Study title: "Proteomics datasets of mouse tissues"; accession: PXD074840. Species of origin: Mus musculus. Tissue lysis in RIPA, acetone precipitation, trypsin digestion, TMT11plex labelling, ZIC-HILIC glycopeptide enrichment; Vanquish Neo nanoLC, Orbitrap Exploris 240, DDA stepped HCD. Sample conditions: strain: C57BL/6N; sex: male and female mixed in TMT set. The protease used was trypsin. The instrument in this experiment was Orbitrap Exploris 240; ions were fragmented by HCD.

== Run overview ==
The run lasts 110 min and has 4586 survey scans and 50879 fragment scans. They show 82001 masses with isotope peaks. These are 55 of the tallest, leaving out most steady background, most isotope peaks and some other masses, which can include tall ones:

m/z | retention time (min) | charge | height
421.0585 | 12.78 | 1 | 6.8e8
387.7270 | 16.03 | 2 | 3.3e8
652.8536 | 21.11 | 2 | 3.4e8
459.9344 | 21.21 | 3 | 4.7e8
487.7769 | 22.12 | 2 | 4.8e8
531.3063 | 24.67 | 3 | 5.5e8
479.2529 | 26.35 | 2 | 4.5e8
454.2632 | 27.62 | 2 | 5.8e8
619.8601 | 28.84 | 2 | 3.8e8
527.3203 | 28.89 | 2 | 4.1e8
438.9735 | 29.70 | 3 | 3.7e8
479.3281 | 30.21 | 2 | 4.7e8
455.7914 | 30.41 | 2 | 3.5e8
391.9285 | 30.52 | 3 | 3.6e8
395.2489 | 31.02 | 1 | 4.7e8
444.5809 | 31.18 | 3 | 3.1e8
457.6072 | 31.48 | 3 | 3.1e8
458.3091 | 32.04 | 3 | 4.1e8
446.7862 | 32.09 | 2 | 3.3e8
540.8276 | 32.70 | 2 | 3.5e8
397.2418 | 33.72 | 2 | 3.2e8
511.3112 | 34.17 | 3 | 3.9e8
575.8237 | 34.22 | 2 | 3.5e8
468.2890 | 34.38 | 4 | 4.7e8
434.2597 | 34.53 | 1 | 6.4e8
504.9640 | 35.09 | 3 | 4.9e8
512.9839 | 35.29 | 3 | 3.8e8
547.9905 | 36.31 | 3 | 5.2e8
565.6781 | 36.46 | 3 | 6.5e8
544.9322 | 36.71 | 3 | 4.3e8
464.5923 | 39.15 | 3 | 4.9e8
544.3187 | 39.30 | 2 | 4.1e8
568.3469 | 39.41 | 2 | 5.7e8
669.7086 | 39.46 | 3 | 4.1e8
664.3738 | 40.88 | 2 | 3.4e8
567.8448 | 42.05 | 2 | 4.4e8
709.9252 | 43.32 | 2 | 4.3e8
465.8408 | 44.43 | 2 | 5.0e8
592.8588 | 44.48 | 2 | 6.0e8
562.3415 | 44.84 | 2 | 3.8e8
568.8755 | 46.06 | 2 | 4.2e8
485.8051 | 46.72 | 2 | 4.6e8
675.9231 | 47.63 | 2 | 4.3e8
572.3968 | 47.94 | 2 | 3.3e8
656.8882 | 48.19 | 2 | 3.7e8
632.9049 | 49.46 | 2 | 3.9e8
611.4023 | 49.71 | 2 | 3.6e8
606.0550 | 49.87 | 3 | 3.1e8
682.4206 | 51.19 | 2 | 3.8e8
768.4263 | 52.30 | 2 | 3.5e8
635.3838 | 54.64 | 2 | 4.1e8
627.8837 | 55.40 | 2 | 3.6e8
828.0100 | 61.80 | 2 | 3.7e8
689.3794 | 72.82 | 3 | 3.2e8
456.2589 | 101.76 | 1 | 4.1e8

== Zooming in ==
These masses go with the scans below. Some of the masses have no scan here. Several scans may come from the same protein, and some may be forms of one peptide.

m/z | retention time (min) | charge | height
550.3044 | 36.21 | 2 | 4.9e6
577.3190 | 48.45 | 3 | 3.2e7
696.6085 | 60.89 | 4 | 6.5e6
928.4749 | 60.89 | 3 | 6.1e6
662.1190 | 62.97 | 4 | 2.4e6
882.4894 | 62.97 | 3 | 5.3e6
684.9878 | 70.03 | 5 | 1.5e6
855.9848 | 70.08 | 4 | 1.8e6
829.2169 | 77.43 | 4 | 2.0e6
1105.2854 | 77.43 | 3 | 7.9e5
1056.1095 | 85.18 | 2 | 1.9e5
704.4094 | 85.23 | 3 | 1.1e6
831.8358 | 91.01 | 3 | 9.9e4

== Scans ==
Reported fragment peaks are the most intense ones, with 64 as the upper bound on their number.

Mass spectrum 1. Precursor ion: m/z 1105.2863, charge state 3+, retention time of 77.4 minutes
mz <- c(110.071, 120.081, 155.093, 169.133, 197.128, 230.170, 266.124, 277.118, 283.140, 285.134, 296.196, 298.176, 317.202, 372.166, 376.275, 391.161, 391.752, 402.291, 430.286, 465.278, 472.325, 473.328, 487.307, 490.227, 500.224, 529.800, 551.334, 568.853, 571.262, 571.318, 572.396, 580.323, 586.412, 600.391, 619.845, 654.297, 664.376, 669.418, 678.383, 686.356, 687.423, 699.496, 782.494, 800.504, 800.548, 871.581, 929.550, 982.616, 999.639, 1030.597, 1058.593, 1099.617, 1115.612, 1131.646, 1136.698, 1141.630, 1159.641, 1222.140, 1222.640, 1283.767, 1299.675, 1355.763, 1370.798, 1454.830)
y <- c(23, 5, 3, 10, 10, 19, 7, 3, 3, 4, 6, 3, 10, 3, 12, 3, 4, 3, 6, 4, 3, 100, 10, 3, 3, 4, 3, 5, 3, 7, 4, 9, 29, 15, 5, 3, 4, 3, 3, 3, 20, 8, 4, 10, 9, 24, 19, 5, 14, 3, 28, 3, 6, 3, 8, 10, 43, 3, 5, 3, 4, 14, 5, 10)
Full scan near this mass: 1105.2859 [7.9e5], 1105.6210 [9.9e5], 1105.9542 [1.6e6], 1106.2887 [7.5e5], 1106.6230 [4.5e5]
Assigned peaks: {"y1": 376.275, "y2": 473.328, "y3": 586.412, "y4": 699.496, "y5": 800.548, "y6": 871.581, "y7": 999.639, "y8": 1136.698, "y8^2": 568.853, "y9": 1283.767, "y10": 1370.798, "b1": 317.202, "b2": 430.286, "b3": 487.307, "b4": 600.391, "b5": 687.423, "b6": 800.504, "b7": 929.550, "b8": 1058.593, "b9": 1159.641, "b11": 1355.763, "b12": 1454.830, "b20^2": 1222.140, "y7-NH3": 982.616, "b5-H2O": 669.418, "b6-H2O": 782.494, "b9-H2O": 1141.630, "b22-NH3^2": 1299.675, "a2": 402.291, "a4": 572.396, "a8": 1030.597, "a9": 1131.646, "prec-NH3^3": 1099.617, "int(PV-CO)": 169.133, "int(PV)": 197.128, "int(HQ)": 266.124, "int(FE)": 277.118, "int(FH)": 285.134, "int(PVV)": 296.196, "int(TPV)": 298.176, "int(SFH)": 372.166, "int(FEN)": 391.161, "int(VFEN)": 490.227, "int(SFHQ)": 500.224, "immonium H": 110.071, "immonium F": 120.081, "whole tag": 230.170, "b20^2+i": 1222.640}
Best match: [+229.1629]-SLGLSLEETPVVFENVSFHQATILPK[+229.1629]
Probability correct: 0.99
Source protein: Fatty acid synthase (Fasn, P19096)

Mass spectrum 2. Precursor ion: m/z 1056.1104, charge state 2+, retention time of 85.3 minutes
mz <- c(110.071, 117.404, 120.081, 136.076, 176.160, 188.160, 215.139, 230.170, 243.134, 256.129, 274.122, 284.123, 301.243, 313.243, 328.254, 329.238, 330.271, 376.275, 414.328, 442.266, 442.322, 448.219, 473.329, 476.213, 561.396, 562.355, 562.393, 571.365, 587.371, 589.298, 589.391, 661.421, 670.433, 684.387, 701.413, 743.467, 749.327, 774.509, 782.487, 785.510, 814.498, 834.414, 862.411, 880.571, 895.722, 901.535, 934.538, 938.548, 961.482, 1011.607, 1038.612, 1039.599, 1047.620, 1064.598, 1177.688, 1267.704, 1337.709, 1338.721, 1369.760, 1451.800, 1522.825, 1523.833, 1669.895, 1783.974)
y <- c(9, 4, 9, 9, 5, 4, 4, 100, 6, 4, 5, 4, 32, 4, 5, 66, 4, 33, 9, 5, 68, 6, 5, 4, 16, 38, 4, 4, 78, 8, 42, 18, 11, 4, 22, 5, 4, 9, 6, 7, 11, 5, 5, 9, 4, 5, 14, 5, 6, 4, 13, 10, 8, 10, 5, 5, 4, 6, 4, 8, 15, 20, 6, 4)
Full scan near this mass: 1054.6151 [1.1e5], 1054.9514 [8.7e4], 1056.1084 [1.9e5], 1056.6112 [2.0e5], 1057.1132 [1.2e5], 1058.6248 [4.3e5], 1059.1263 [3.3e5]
Assigned peaks: {"y1": 376.275, "y2": 562.355, "y3": 661.421, "y4": 774.509, "y5": 934.538, "y6": 1047.620, "y8": 1267.704, "y11": 1522.825, "y12": 1669.895, "b1": 329.238, "b2": 442.322, "b3": 589.391, "b5": 743.467, "b7": 901.535, "b8": 1064.598, "b9": 1177.688, "b10": 1337.709, "a1": 301.243, "a2": 414.328, "a3": 561.396, "int(PGT)": 256.129, "int(LC[+57.0215])": 274.122, "int(PGTGY)": 476.213, "int(PGTGYL)": 589.298, "immonium F": 120.081, "immonium Y": 136.076, "whole tag": 230.170, "b10+i": 1338.721, "y11+i": 1523.833}
Best match: [+229.1629]-VIFPGTGYLC[+57.0215]LVWK[+229.1629]
Probability correct: 0.99
Source protein: Fatty acid synthase (Fasn, P19096)

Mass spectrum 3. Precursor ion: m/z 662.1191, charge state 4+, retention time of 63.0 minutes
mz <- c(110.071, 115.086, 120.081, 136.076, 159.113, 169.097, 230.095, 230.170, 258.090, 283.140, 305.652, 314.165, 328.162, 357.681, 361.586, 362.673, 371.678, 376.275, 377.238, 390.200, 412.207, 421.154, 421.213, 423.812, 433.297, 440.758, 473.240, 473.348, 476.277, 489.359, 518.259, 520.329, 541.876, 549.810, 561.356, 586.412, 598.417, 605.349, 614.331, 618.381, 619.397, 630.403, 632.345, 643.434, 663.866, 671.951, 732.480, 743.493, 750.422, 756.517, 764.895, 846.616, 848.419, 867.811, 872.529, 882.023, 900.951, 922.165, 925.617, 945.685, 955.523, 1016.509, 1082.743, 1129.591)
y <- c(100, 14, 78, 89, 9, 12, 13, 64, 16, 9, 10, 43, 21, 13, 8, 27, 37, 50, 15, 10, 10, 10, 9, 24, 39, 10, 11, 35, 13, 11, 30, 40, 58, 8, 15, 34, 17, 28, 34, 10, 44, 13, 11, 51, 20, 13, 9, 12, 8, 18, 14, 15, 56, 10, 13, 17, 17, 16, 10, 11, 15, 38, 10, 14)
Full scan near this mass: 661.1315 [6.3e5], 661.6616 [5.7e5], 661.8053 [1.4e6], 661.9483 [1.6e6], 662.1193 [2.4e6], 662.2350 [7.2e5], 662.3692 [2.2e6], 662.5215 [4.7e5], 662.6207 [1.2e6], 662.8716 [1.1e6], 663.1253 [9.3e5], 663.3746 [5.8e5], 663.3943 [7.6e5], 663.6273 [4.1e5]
Assigned peaks: {"y1": 376.275, "y2": 433.297, "y3": 520.329, "y4": 619.397, "y5": 732.480, "b6^2": 440.758, "b7^2": 476.277, "b8^2": 549.810, "b9^2": 614.331, "b10^2": 663.866, "b12^2": 764.895, "b15^2": 900.951, "immonium H": 110.071, "immonium F": 120.081, "whole tag": 230.170}
Best match: [+229.1629]-LLEASHAFEVSDTGNLIVSGK[+229.1629]
Probability correct: 0.99
Source protein: Fatty acid synthase (Fasn, P19096)

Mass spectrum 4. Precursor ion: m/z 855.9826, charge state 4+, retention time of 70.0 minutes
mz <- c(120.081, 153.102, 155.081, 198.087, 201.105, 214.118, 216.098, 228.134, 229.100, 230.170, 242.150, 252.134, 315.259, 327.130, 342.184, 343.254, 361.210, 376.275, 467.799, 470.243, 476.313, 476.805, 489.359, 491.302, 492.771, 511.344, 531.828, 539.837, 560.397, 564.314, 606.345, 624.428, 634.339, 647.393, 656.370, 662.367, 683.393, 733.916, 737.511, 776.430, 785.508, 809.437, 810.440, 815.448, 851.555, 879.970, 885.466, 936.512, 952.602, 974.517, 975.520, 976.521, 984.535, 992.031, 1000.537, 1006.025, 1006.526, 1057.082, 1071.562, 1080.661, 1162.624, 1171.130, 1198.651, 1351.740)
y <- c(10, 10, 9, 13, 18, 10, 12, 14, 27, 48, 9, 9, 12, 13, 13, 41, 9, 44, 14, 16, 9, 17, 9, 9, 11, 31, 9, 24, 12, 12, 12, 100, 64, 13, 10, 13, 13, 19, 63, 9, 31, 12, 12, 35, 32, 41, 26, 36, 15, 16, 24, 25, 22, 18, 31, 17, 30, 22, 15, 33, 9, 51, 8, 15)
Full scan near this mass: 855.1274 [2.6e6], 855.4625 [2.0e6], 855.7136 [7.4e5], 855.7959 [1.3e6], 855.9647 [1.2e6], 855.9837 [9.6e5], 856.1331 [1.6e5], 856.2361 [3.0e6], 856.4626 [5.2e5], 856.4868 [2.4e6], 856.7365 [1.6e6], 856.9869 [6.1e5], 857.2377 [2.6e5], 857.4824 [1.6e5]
Assigned peaks: {"y1": 376.275, "y2": 489.359, "y3": 560.397, "y5": 785.508, "y7^2": 539.837, "y10^2": 683.393, "y11^2": 733.916, "y12^2": 815.448, "y13^2": 879.970, "y14^2": 936.512, "y15^2": 1000.537, "y16^2": 1057.082, "y18^2": 1171.130, "b1": 343.254, "b3": 511.344, "b4": 624.428, "b5": 737.511, "b6": 851.555, "b7": 952.602, "b8": 1080.661, "y15-NH3^2": 992.031, "y18-NH3^2": 1162.624, "a1": 315.259, "int(NT-H2O)": 198.087, "int(PM-CO)": 201.105, "int(NT)": 216.098, "int(LN)": 228.134, "int(PM)": 229.100, "int(LQ)": 242.150, "int(PML)": 342.184, "int(QPML)": 470.243, "whole tag": 230.170}
Best match: [+229.1629]-IPALLNTQPMLQLEYTATDRHPQALK[+229.1629]
Probability correct: 0.99
Source protein: Fatty acid synthase (Fasn, P19096)

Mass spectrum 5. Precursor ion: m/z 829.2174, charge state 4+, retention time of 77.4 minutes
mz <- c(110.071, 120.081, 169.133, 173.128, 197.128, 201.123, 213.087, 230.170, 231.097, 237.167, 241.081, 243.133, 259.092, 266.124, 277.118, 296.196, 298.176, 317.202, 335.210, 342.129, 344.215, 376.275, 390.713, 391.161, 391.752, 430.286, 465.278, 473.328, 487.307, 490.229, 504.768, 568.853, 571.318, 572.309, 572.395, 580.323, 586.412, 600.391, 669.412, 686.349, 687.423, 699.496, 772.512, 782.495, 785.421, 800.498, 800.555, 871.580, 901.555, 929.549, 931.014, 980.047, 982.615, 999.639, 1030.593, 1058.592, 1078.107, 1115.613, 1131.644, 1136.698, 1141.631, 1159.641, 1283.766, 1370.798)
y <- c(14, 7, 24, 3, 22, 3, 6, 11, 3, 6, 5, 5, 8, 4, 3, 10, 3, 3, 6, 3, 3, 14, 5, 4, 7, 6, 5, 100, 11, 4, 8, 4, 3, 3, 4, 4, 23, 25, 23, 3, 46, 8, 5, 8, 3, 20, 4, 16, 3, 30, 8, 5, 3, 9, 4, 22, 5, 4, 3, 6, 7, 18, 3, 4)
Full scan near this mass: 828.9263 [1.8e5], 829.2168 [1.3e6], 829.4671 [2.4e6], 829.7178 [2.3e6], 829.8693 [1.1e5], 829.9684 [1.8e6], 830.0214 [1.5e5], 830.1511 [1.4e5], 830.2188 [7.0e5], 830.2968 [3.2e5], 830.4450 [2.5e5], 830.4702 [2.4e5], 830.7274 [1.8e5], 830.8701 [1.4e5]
The same neutral mass as scan 1, at another charge and at about the same time. Recurring here: that scan's y3, y4, y6, y7, y8, y8^2, y9 and y10.
Assigned peaks: {"y1": 376.275, "y2": 473.328, "y2^2": 237.167, "y3": 586.412, "y4": 699.496, "y6": 871.580, "y7": 999.639, "y8": 1136.698, "y8^2": 568.853, "y9": 1283.766, "y10": 1370.798, "y15^2": 980.047, "y17^2": 1078.107, "b1": 317.202, "b2": 430.286, "b3": 487.307, "b4": 600.391, "b5": 687.423, "b7": 929.549, "b8": 1058.592, "b9": 1159.641, "y7-NH3": 982.615, "b5-H2O": 669.412, "b6-H2O": 782.495, "b9-H2O": 1141.631, "a4": 572.395, "a7": 901.555, "a8": 1030.593, "a9": 1131.644, "int(PV-CO)": 169.133, "int(LS-CO)": 173.128, "int(PV)": 197.128, "int(LS)": 201.123, "int(ET-H2O)": 213.087, "int(ET)": 231.097, "int(EE-H2O)": 241.081, "int(LE)": 243.133, "int(EE)": 259.092, "int(HQ)": 266.124, "int(FE)": 277.118, "int(PVV)": 296.196, "int(TPV)": 298.176, "int(FEN)": 391.161, "int(VFEN)": 490.229, "int(PVVFE)": 572.309, "int(PVVFEN)": 686.349, "immonium H": 110.071, "immonium F": 120.081, "whole tag": 230.170}
Best match: [+229.1629]-SLGLSLEETPVVFENVSFHQATILPK[+229.1629]
Probability correct: 0.99
Source protein: Fatty acid synthase (Fasn, P19096)

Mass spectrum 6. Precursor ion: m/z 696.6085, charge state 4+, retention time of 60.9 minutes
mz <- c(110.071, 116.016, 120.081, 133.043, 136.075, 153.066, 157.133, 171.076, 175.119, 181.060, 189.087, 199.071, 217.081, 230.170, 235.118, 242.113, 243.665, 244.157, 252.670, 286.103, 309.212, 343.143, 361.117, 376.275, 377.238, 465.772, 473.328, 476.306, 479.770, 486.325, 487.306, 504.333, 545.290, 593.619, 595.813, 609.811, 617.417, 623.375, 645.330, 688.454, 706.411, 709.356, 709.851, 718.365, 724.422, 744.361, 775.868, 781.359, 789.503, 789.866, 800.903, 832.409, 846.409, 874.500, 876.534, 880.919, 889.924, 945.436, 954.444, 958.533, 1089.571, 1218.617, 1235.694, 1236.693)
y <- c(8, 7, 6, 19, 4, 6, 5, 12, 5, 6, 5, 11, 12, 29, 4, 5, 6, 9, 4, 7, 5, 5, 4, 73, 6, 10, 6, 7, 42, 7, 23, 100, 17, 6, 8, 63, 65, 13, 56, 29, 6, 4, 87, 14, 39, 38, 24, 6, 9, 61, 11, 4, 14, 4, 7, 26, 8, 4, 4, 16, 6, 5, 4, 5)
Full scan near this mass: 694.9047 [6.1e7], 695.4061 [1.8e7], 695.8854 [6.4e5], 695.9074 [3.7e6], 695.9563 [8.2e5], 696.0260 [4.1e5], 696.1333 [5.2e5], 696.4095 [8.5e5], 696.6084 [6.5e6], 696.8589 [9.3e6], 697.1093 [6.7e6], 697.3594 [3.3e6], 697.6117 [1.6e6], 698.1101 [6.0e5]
Assigned peaks: {"y1": 376.275, "y2": 504.333, "y2^2": 252.670, "y3": 617.417, "y3^2": 309.212, "y4": 688.454, "y5": 789.503, "y6": 876.534, "b1": 377.238, "b2": 476.306, "b3": 623.375, "b4": 724.422, "b6": 958.533, "b6^2": 479.770, "b7": 1089.571, "b7^2": 545.290, "b8": 1218.617, "b8^2": 609.811, "b9^2": 645.330, "b10^2": 709.851, "b11^2": 789.866, "b12^2": 846.409, "b13^2": 889.924, "b14^2": 954.444, "y2-H2O": 486.325, "y2-NH3": 487.306, "y2-NH3^2": 244.157, "b4-H2O": 706.411, "b13-H2O^2": 880.919, "b14-H2O^2": 945.436, "int(ST-H2O)": 171.076, "int(ST)": 189.087, "int(SE-H2O)": 199.071, "int(SE)": 217.081, "int(PH)": 235.118, "int(AEC[+57.0215])": 361.117, "immonium H": 110.071, "immonium F": 120.081, "immonium C(cam)": 133.043, "whole tag": 230.170}
Best match: [+229.1629]-FVFTPHMEAEC[+57.0215]LSESTALQK[+229.1629]
Probability correct: 0.99
Source protein: Fatty acid synthase (Fasn, P19096)

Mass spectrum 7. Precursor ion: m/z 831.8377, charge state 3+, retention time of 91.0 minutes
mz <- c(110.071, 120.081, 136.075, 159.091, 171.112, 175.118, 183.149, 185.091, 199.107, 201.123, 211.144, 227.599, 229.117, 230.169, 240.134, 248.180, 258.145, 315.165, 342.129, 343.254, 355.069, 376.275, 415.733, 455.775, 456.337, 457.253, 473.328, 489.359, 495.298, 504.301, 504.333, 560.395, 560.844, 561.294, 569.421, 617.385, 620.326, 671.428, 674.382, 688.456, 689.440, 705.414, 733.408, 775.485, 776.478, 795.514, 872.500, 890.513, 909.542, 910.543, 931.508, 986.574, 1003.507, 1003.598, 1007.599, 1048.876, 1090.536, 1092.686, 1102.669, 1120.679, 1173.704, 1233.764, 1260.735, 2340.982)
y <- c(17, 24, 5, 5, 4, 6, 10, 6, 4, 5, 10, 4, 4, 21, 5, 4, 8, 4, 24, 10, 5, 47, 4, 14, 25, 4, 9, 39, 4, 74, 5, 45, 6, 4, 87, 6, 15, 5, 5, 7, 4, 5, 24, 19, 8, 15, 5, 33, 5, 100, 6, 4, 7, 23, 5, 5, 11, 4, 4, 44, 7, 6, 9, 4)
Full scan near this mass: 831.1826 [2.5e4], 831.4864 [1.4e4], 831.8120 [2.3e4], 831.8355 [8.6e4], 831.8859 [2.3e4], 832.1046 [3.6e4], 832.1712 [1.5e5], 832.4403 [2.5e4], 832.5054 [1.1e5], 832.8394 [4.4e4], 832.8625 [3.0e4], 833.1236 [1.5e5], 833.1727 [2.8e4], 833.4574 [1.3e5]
Assigned peaks: {"y1": 376.275, "y2": 489.359, "y3": 560.395, "y4": 688.456, "y5": 775.485, "y6": 890.513, "y7": 1003.598, "y9": 1173.704, "y10": 1260.735, "b1": 343.254, "b2": 456.337, "b3": 569.421, "b5": 795.514, "b6": 910.543, "b7": 1007.599, "b8": 1120.679, "b9": 1233.764, "y4-NH3": 671.428, "y6-H2O": 872.500, "y7-NH3": 986.574, "b8-H2O": 1102.669, "a8": 1092.686, "int(GL)": 171.112, "int(LP-CO)": 183.149, "int(IS)": 201.123, "int(LP)": 211.144, "int(LN[+0.9840])": 229.117, "int(ISG-H2O)": 240.134, "int(ISG)": 258.145, "int(PED)": 342.129, "whole tag": 230.169}
Best match: [+229.1629]-LLLPEDPLISGLLN[+0.9840]SQALK[+229.1629]
Probability correct: 0.98
Source protein: Fatty acid synthase (Fasn, P19096)

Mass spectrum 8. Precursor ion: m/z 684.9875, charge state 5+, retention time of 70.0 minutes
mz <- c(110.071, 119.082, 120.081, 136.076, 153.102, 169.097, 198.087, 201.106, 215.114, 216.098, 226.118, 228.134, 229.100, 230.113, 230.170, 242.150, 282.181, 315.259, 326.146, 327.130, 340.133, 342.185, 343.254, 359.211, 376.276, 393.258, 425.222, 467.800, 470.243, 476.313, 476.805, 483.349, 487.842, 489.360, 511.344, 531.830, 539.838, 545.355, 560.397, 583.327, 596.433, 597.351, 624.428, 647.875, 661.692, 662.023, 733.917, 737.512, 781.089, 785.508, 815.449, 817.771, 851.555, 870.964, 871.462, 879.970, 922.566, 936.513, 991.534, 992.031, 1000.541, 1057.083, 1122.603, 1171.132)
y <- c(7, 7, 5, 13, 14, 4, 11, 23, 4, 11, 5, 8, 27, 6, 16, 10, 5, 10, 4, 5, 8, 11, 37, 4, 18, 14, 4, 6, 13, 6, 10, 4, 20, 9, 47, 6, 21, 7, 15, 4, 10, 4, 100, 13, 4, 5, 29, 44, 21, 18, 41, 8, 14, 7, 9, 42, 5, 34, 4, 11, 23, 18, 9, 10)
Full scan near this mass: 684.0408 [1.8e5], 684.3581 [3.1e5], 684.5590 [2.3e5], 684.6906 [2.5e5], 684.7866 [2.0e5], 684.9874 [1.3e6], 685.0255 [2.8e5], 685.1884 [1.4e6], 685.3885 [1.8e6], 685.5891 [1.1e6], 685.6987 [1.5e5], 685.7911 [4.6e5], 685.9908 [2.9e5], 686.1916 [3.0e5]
The same neutral mass as scan 4, in a different charge state and at about the same time. Recurring here: that scan's y7^2, y11^2, y12^2, y13^2, y14^2, y15^2, y16^2 and y18^2.
Assigned peaks: {"y1": 376.276, "y2": 489.360, "y3": 560.397, "y5": 785.508, "y5^2": 393.258, "y6": 922.566, "y7^2": 539.838, "y8^2": 597.351, "y9^2": 647.875, "y11^2": 733.917, "y12^2": 815.449, "y13^2": 879.970, "y14^2": 936.513, "y15^2": 1000.541, "y16^2": 1057.083, "y17^2": 1122.603, "y18^2": 1171.132, "y18^3": 781.089, "b1": 343.254, "b3": 511.344, "b4": 624.428, "b5": 737.512, "b6": 851.555, "y13-H2O^2": 870.964, "y13-NH3^2": 871.462, "y15-H2O^2": 991.534, "y15-NH3^2": 992.031, "a1": 315.259, "a3": 483.349, "a4": 596.433, "int(PA)": 169.097, "int(NT-H2O)": 198.087, "int(PM-CO)": 201.106, "int(NT)": 216.098, "int(QP)": 226.118, "int(LN)": 228.134, "int(PM)": 229.100, "int(TQ)": 230.113, "int(LQ)": 242.150, "int(PAL)": 282.181, "int(PML)": 342.185, "int(QPML)": 470.243, "int(PMLQL)": 583.327, "immonium H": 110.071, "immonium Y": 136.076, "whole tag": 230.170}
Best match: [+229.1629]-IPALLNTQPMLQLEYTATDRHPQALK[+229.1629]
Probability correct: 0.99
Source protein: Fatty acid synthase (Fasn, P19096)

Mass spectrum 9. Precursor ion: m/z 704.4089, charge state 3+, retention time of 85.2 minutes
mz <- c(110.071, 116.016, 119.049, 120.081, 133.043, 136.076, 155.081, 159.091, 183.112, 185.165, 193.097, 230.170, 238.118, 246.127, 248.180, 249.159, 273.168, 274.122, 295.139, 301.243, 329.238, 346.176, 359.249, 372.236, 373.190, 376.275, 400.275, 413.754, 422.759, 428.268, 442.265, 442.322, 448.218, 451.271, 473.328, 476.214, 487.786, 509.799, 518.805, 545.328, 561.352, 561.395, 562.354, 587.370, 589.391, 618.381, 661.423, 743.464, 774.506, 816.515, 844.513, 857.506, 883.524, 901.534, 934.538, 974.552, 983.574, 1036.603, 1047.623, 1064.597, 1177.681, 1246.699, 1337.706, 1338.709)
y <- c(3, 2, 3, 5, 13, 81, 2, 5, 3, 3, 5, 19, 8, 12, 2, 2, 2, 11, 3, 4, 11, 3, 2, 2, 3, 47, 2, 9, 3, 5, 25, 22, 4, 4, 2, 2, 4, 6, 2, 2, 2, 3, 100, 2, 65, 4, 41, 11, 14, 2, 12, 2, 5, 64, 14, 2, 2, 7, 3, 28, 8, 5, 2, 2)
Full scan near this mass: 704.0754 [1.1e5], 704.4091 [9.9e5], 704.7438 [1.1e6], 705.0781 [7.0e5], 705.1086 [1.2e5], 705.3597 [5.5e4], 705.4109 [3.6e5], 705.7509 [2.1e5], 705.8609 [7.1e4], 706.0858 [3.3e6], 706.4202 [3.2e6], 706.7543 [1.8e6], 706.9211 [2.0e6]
The same neutral mass as scan 2, in a different charge state and at about the same time. Shared peaks include that scan's b9, b10, y1, y2, y3, y4, y5 and y6.
Assigned peaks: {"y1": 376.275, "y2": 562.354, "y3": 661.423, "y4": 774.506, "y5": 934.538, "y6": 1047.623, "b1": 329.238, "b2": 442.322, "b3": 589.391, "b5": 743.464, "b6": 844.513, "b7": 901.534, "b8": 1064.597, "b9": 1177.681, "b10": 1337.706, "y1-NH3": 359.249, "y2-NH3": 545.328, "y2-NH3^2": 273.168, "b7-H2O": 883.524, "a1": 301.243, "a3": 561.395, "a6": 816.515, "a8": 1036.603, "int(PG)": 155.081, "int(LC[+57.0215]-CO)": 246.127, "int(LC[+57.0215])": 274.122, "int(C[+57.0215]LV)": 373.190, "int(PGTGY)": 476.214, "immonium F": 120.081, "immonium C(cam)": 133.043, "immonium Y": 136.076, "immonium W": 159.091, "whole tag": 230.170, "b10+i": 1338.709}
Best match: [+229.1629]-VIFPGTGYLC[+57.0215]LVWK[+229.1629]
Probability correct: 0.99
Source protein: Fatty acid synthase (Fasn, P19096)

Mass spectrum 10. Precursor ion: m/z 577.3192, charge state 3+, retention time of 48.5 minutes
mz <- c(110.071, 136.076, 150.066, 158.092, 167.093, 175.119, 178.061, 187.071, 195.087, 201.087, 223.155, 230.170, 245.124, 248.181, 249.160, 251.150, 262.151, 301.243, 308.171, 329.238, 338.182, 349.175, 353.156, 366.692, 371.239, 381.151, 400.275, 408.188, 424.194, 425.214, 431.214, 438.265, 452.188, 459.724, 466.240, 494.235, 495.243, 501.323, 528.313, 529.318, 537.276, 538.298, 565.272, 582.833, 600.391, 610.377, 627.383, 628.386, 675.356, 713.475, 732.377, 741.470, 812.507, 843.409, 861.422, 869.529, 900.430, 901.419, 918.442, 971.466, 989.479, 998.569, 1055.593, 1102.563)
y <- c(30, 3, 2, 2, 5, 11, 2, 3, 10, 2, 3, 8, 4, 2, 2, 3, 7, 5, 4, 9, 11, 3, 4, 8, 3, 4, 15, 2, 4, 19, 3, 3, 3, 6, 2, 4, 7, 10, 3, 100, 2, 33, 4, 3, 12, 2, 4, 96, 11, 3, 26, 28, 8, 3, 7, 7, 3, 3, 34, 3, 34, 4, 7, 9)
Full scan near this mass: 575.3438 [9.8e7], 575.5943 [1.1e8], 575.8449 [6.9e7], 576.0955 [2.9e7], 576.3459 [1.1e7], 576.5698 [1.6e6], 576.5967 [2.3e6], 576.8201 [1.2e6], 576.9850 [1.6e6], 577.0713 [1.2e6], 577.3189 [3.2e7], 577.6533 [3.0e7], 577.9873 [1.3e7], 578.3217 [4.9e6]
Assigned peaks: {"y1": 175.119, "y2": 262.151, "y3": 425.214, "y4": 538.298, "y5": 675.356, "y5^2": 338.182, "y6": 732.377, "y6^2": 366.692, "y7": 861.422, "y7^2": 431.214, "y8": 918.442, "y8^2": 459.724, "y9": 989.479, "y9^2": 495.243, "y10": 1102.563, "b1": 329.238, "b2": 400.275, "b3": 529.318, "b4": 628.386, "b5": 741.470, "b6": 812.507, "b7": 869.529, "b8": 998.569, "b9": 1055.593, "y1-NH3": 158.092, "y2-NH3": 245.124, "y3-NH3": 408.188, "y7-H2O": 843.409, "y8-H2O": 900.430, "y8-NH3": 901.419, "y9-H2O": 971.466, "b4-H2O": 610.377, "a1": 301.243, "a3": 501.323, "a4": 600.391, "a5": 713.475, "int(GH-CO)": 167.093, "int(GE)": 187.071, "int(GH)": 195.087, "int(AE)": 201.087, "int(HL-CO)": 223.155, "int(HL)": 251.150, "int(GHL)": 308.171, "int(GEGH)": 381.151, "immonium H": 110.071, "immonium Y": 136.076, "whole tag": 230.170}
Best match: [+229.1629]-VAEVLAGEGHLYSR
Probability correct: 0.99
Source protein: Fatty acid synthase (Fasn, P19096)

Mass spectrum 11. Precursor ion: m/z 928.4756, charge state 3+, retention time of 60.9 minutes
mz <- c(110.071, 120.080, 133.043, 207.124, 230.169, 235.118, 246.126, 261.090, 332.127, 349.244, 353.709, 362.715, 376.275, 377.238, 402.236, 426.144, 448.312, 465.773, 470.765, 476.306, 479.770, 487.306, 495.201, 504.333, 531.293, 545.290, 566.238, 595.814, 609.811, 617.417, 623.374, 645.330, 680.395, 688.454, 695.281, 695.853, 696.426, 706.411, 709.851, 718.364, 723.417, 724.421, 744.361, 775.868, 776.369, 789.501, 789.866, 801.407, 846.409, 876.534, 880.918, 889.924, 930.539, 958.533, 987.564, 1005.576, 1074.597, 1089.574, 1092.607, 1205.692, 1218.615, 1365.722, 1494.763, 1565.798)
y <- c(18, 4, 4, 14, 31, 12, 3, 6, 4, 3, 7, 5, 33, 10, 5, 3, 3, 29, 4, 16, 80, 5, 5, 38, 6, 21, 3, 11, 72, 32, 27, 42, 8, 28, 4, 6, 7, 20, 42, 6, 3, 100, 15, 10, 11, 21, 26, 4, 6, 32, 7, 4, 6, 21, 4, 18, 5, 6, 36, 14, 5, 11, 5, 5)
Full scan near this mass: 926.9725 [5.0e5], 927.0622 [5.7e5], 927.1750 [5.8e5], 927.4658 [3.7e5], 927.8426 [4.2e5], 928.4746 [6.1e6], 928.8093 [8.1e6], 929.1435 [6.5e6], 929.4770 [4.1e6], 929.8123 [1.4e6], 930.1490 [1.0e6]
Same neutral mass as scan 6, in a different charge state and at about the same time. The peaks in common include scan 6's b12^2, b13^2, y1, y2, y3, y4, y5 and y6.
Assigned peaks: {"y1": 376.275, "y2": 504.333, "y3": 617.417, "y4": 688.454, "y5": 789.501, "y6": 876.534, "y7": 1005.576, "y8": 1092.607, "y9": 1205.692, "y10": 1365.722, "y11": 1494.763, "y12": 1565.798, "b1": 377.238, "b2": 476.306, "b3": 623.374, "b4": 724.421, "b6": 958.533, "b6^2": 479.770, "b7": 1089.574, "b7^2": 545.290, "b8": 1218.615, "b8^2": 609.811, "b9^2": 645.330, "b10^2": 709.851, "b11^2": 789.866, "b12^2": 846.409, "b13^2": 889.924, "y2-NH3": 487.306, "y7-H2O": 987.564, "y8-H2O": 1074.597, "b4-H2O": 706.411, "b6-H2O^2": 470.765, "b13-H2O^2": 880.918, "a1": 349.244, "a2": 448.312, "a4": 696.426, "a6": 930.539, "int(PH-CO)": 207.124, "int(PH)": 235.118, "int(ME)": 261.090, "int(MEA)": 332.127, "int(PHME)": 495.201, "int(PHMEA)": 566.238, "int(PHMEAE)": 695.281, "immonium H": 110.071, "immonium F": 120.080, "immonium C(cam)": 133.043, "whole tag": 230.169}
Best match: [+229.1629]-FVFTPHMEAEC[+57.0215]LSESTALQK[+229.1629]
Probability correct: 0.99
Source protein: Fatty acid synthase (Fasn, P19096)

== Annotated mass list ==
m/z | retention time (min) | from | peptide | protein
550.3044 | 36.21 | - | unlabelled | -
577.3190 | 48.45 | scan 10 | [+229.1629]-VAEVLAGEGHLYSR | Fasn
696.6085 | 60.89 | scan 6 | [+229.1629]-FVFTPHMEAEC[+57.0215]LSESTALQK[+229.1629] | Fasn
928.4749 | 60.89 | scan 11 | [+229.1629]-FVFTPHMEAEC[+57.0215]LSESTALQK[+229.1629] | Fasn
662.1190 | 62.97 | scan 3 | [+229.1629]-LLEASHAFEVSDTGNLIVSGK[+229.1629] | Fasn
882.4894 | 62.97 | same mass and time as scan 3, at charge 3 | [+229.1629]-LLEASHAFEVSDTGNLIVSGK[+229.1629] | Fasn
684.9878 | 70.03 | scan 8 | [+229.1629]-IPALLNTQPMLQLEYTATDRHPQALK[+229.1629] | Fasn
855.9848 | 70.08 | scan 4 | [+229.1629]-IPALLNTQPMLQLEYTATDRHPQALK[+229.1629] | Fasn
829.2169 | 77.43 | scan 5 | [+229.1629]-SLGLSLEETPVVFENVSFHQATILPK[+229.1629] | Fasn
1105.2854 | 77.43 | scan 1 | [+229.1629]-SLGLSLEETPVVFENVSFHQATILPK[+229.1629] | Fasn
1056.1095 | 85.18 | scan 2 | [+229.1629]-VIFPGTGYLC[+57.0215]LVWK[+229.1629] | Fasn
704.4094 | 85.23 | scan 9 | [+229.1629]-VIFPGTGYLC[+57.0215]LVWK[+229.1629] | Fasn
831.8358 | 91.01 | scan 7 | [+229.1629]-LLLPEDPLISGLLN[+0.9840]SQALK[+229.1629] | Fasn

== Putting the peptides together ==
- Scans 1, 2, 3, 4, 5, 6, 7, 8, 9, 10 and 11: 7 peptides of Fatty acid synthase (Fasn, P19096). These scans cover residues 884-897, 902-927, 937-957, 1118-1137, 1202-1220 and 1237-1276 of its 2504 residues.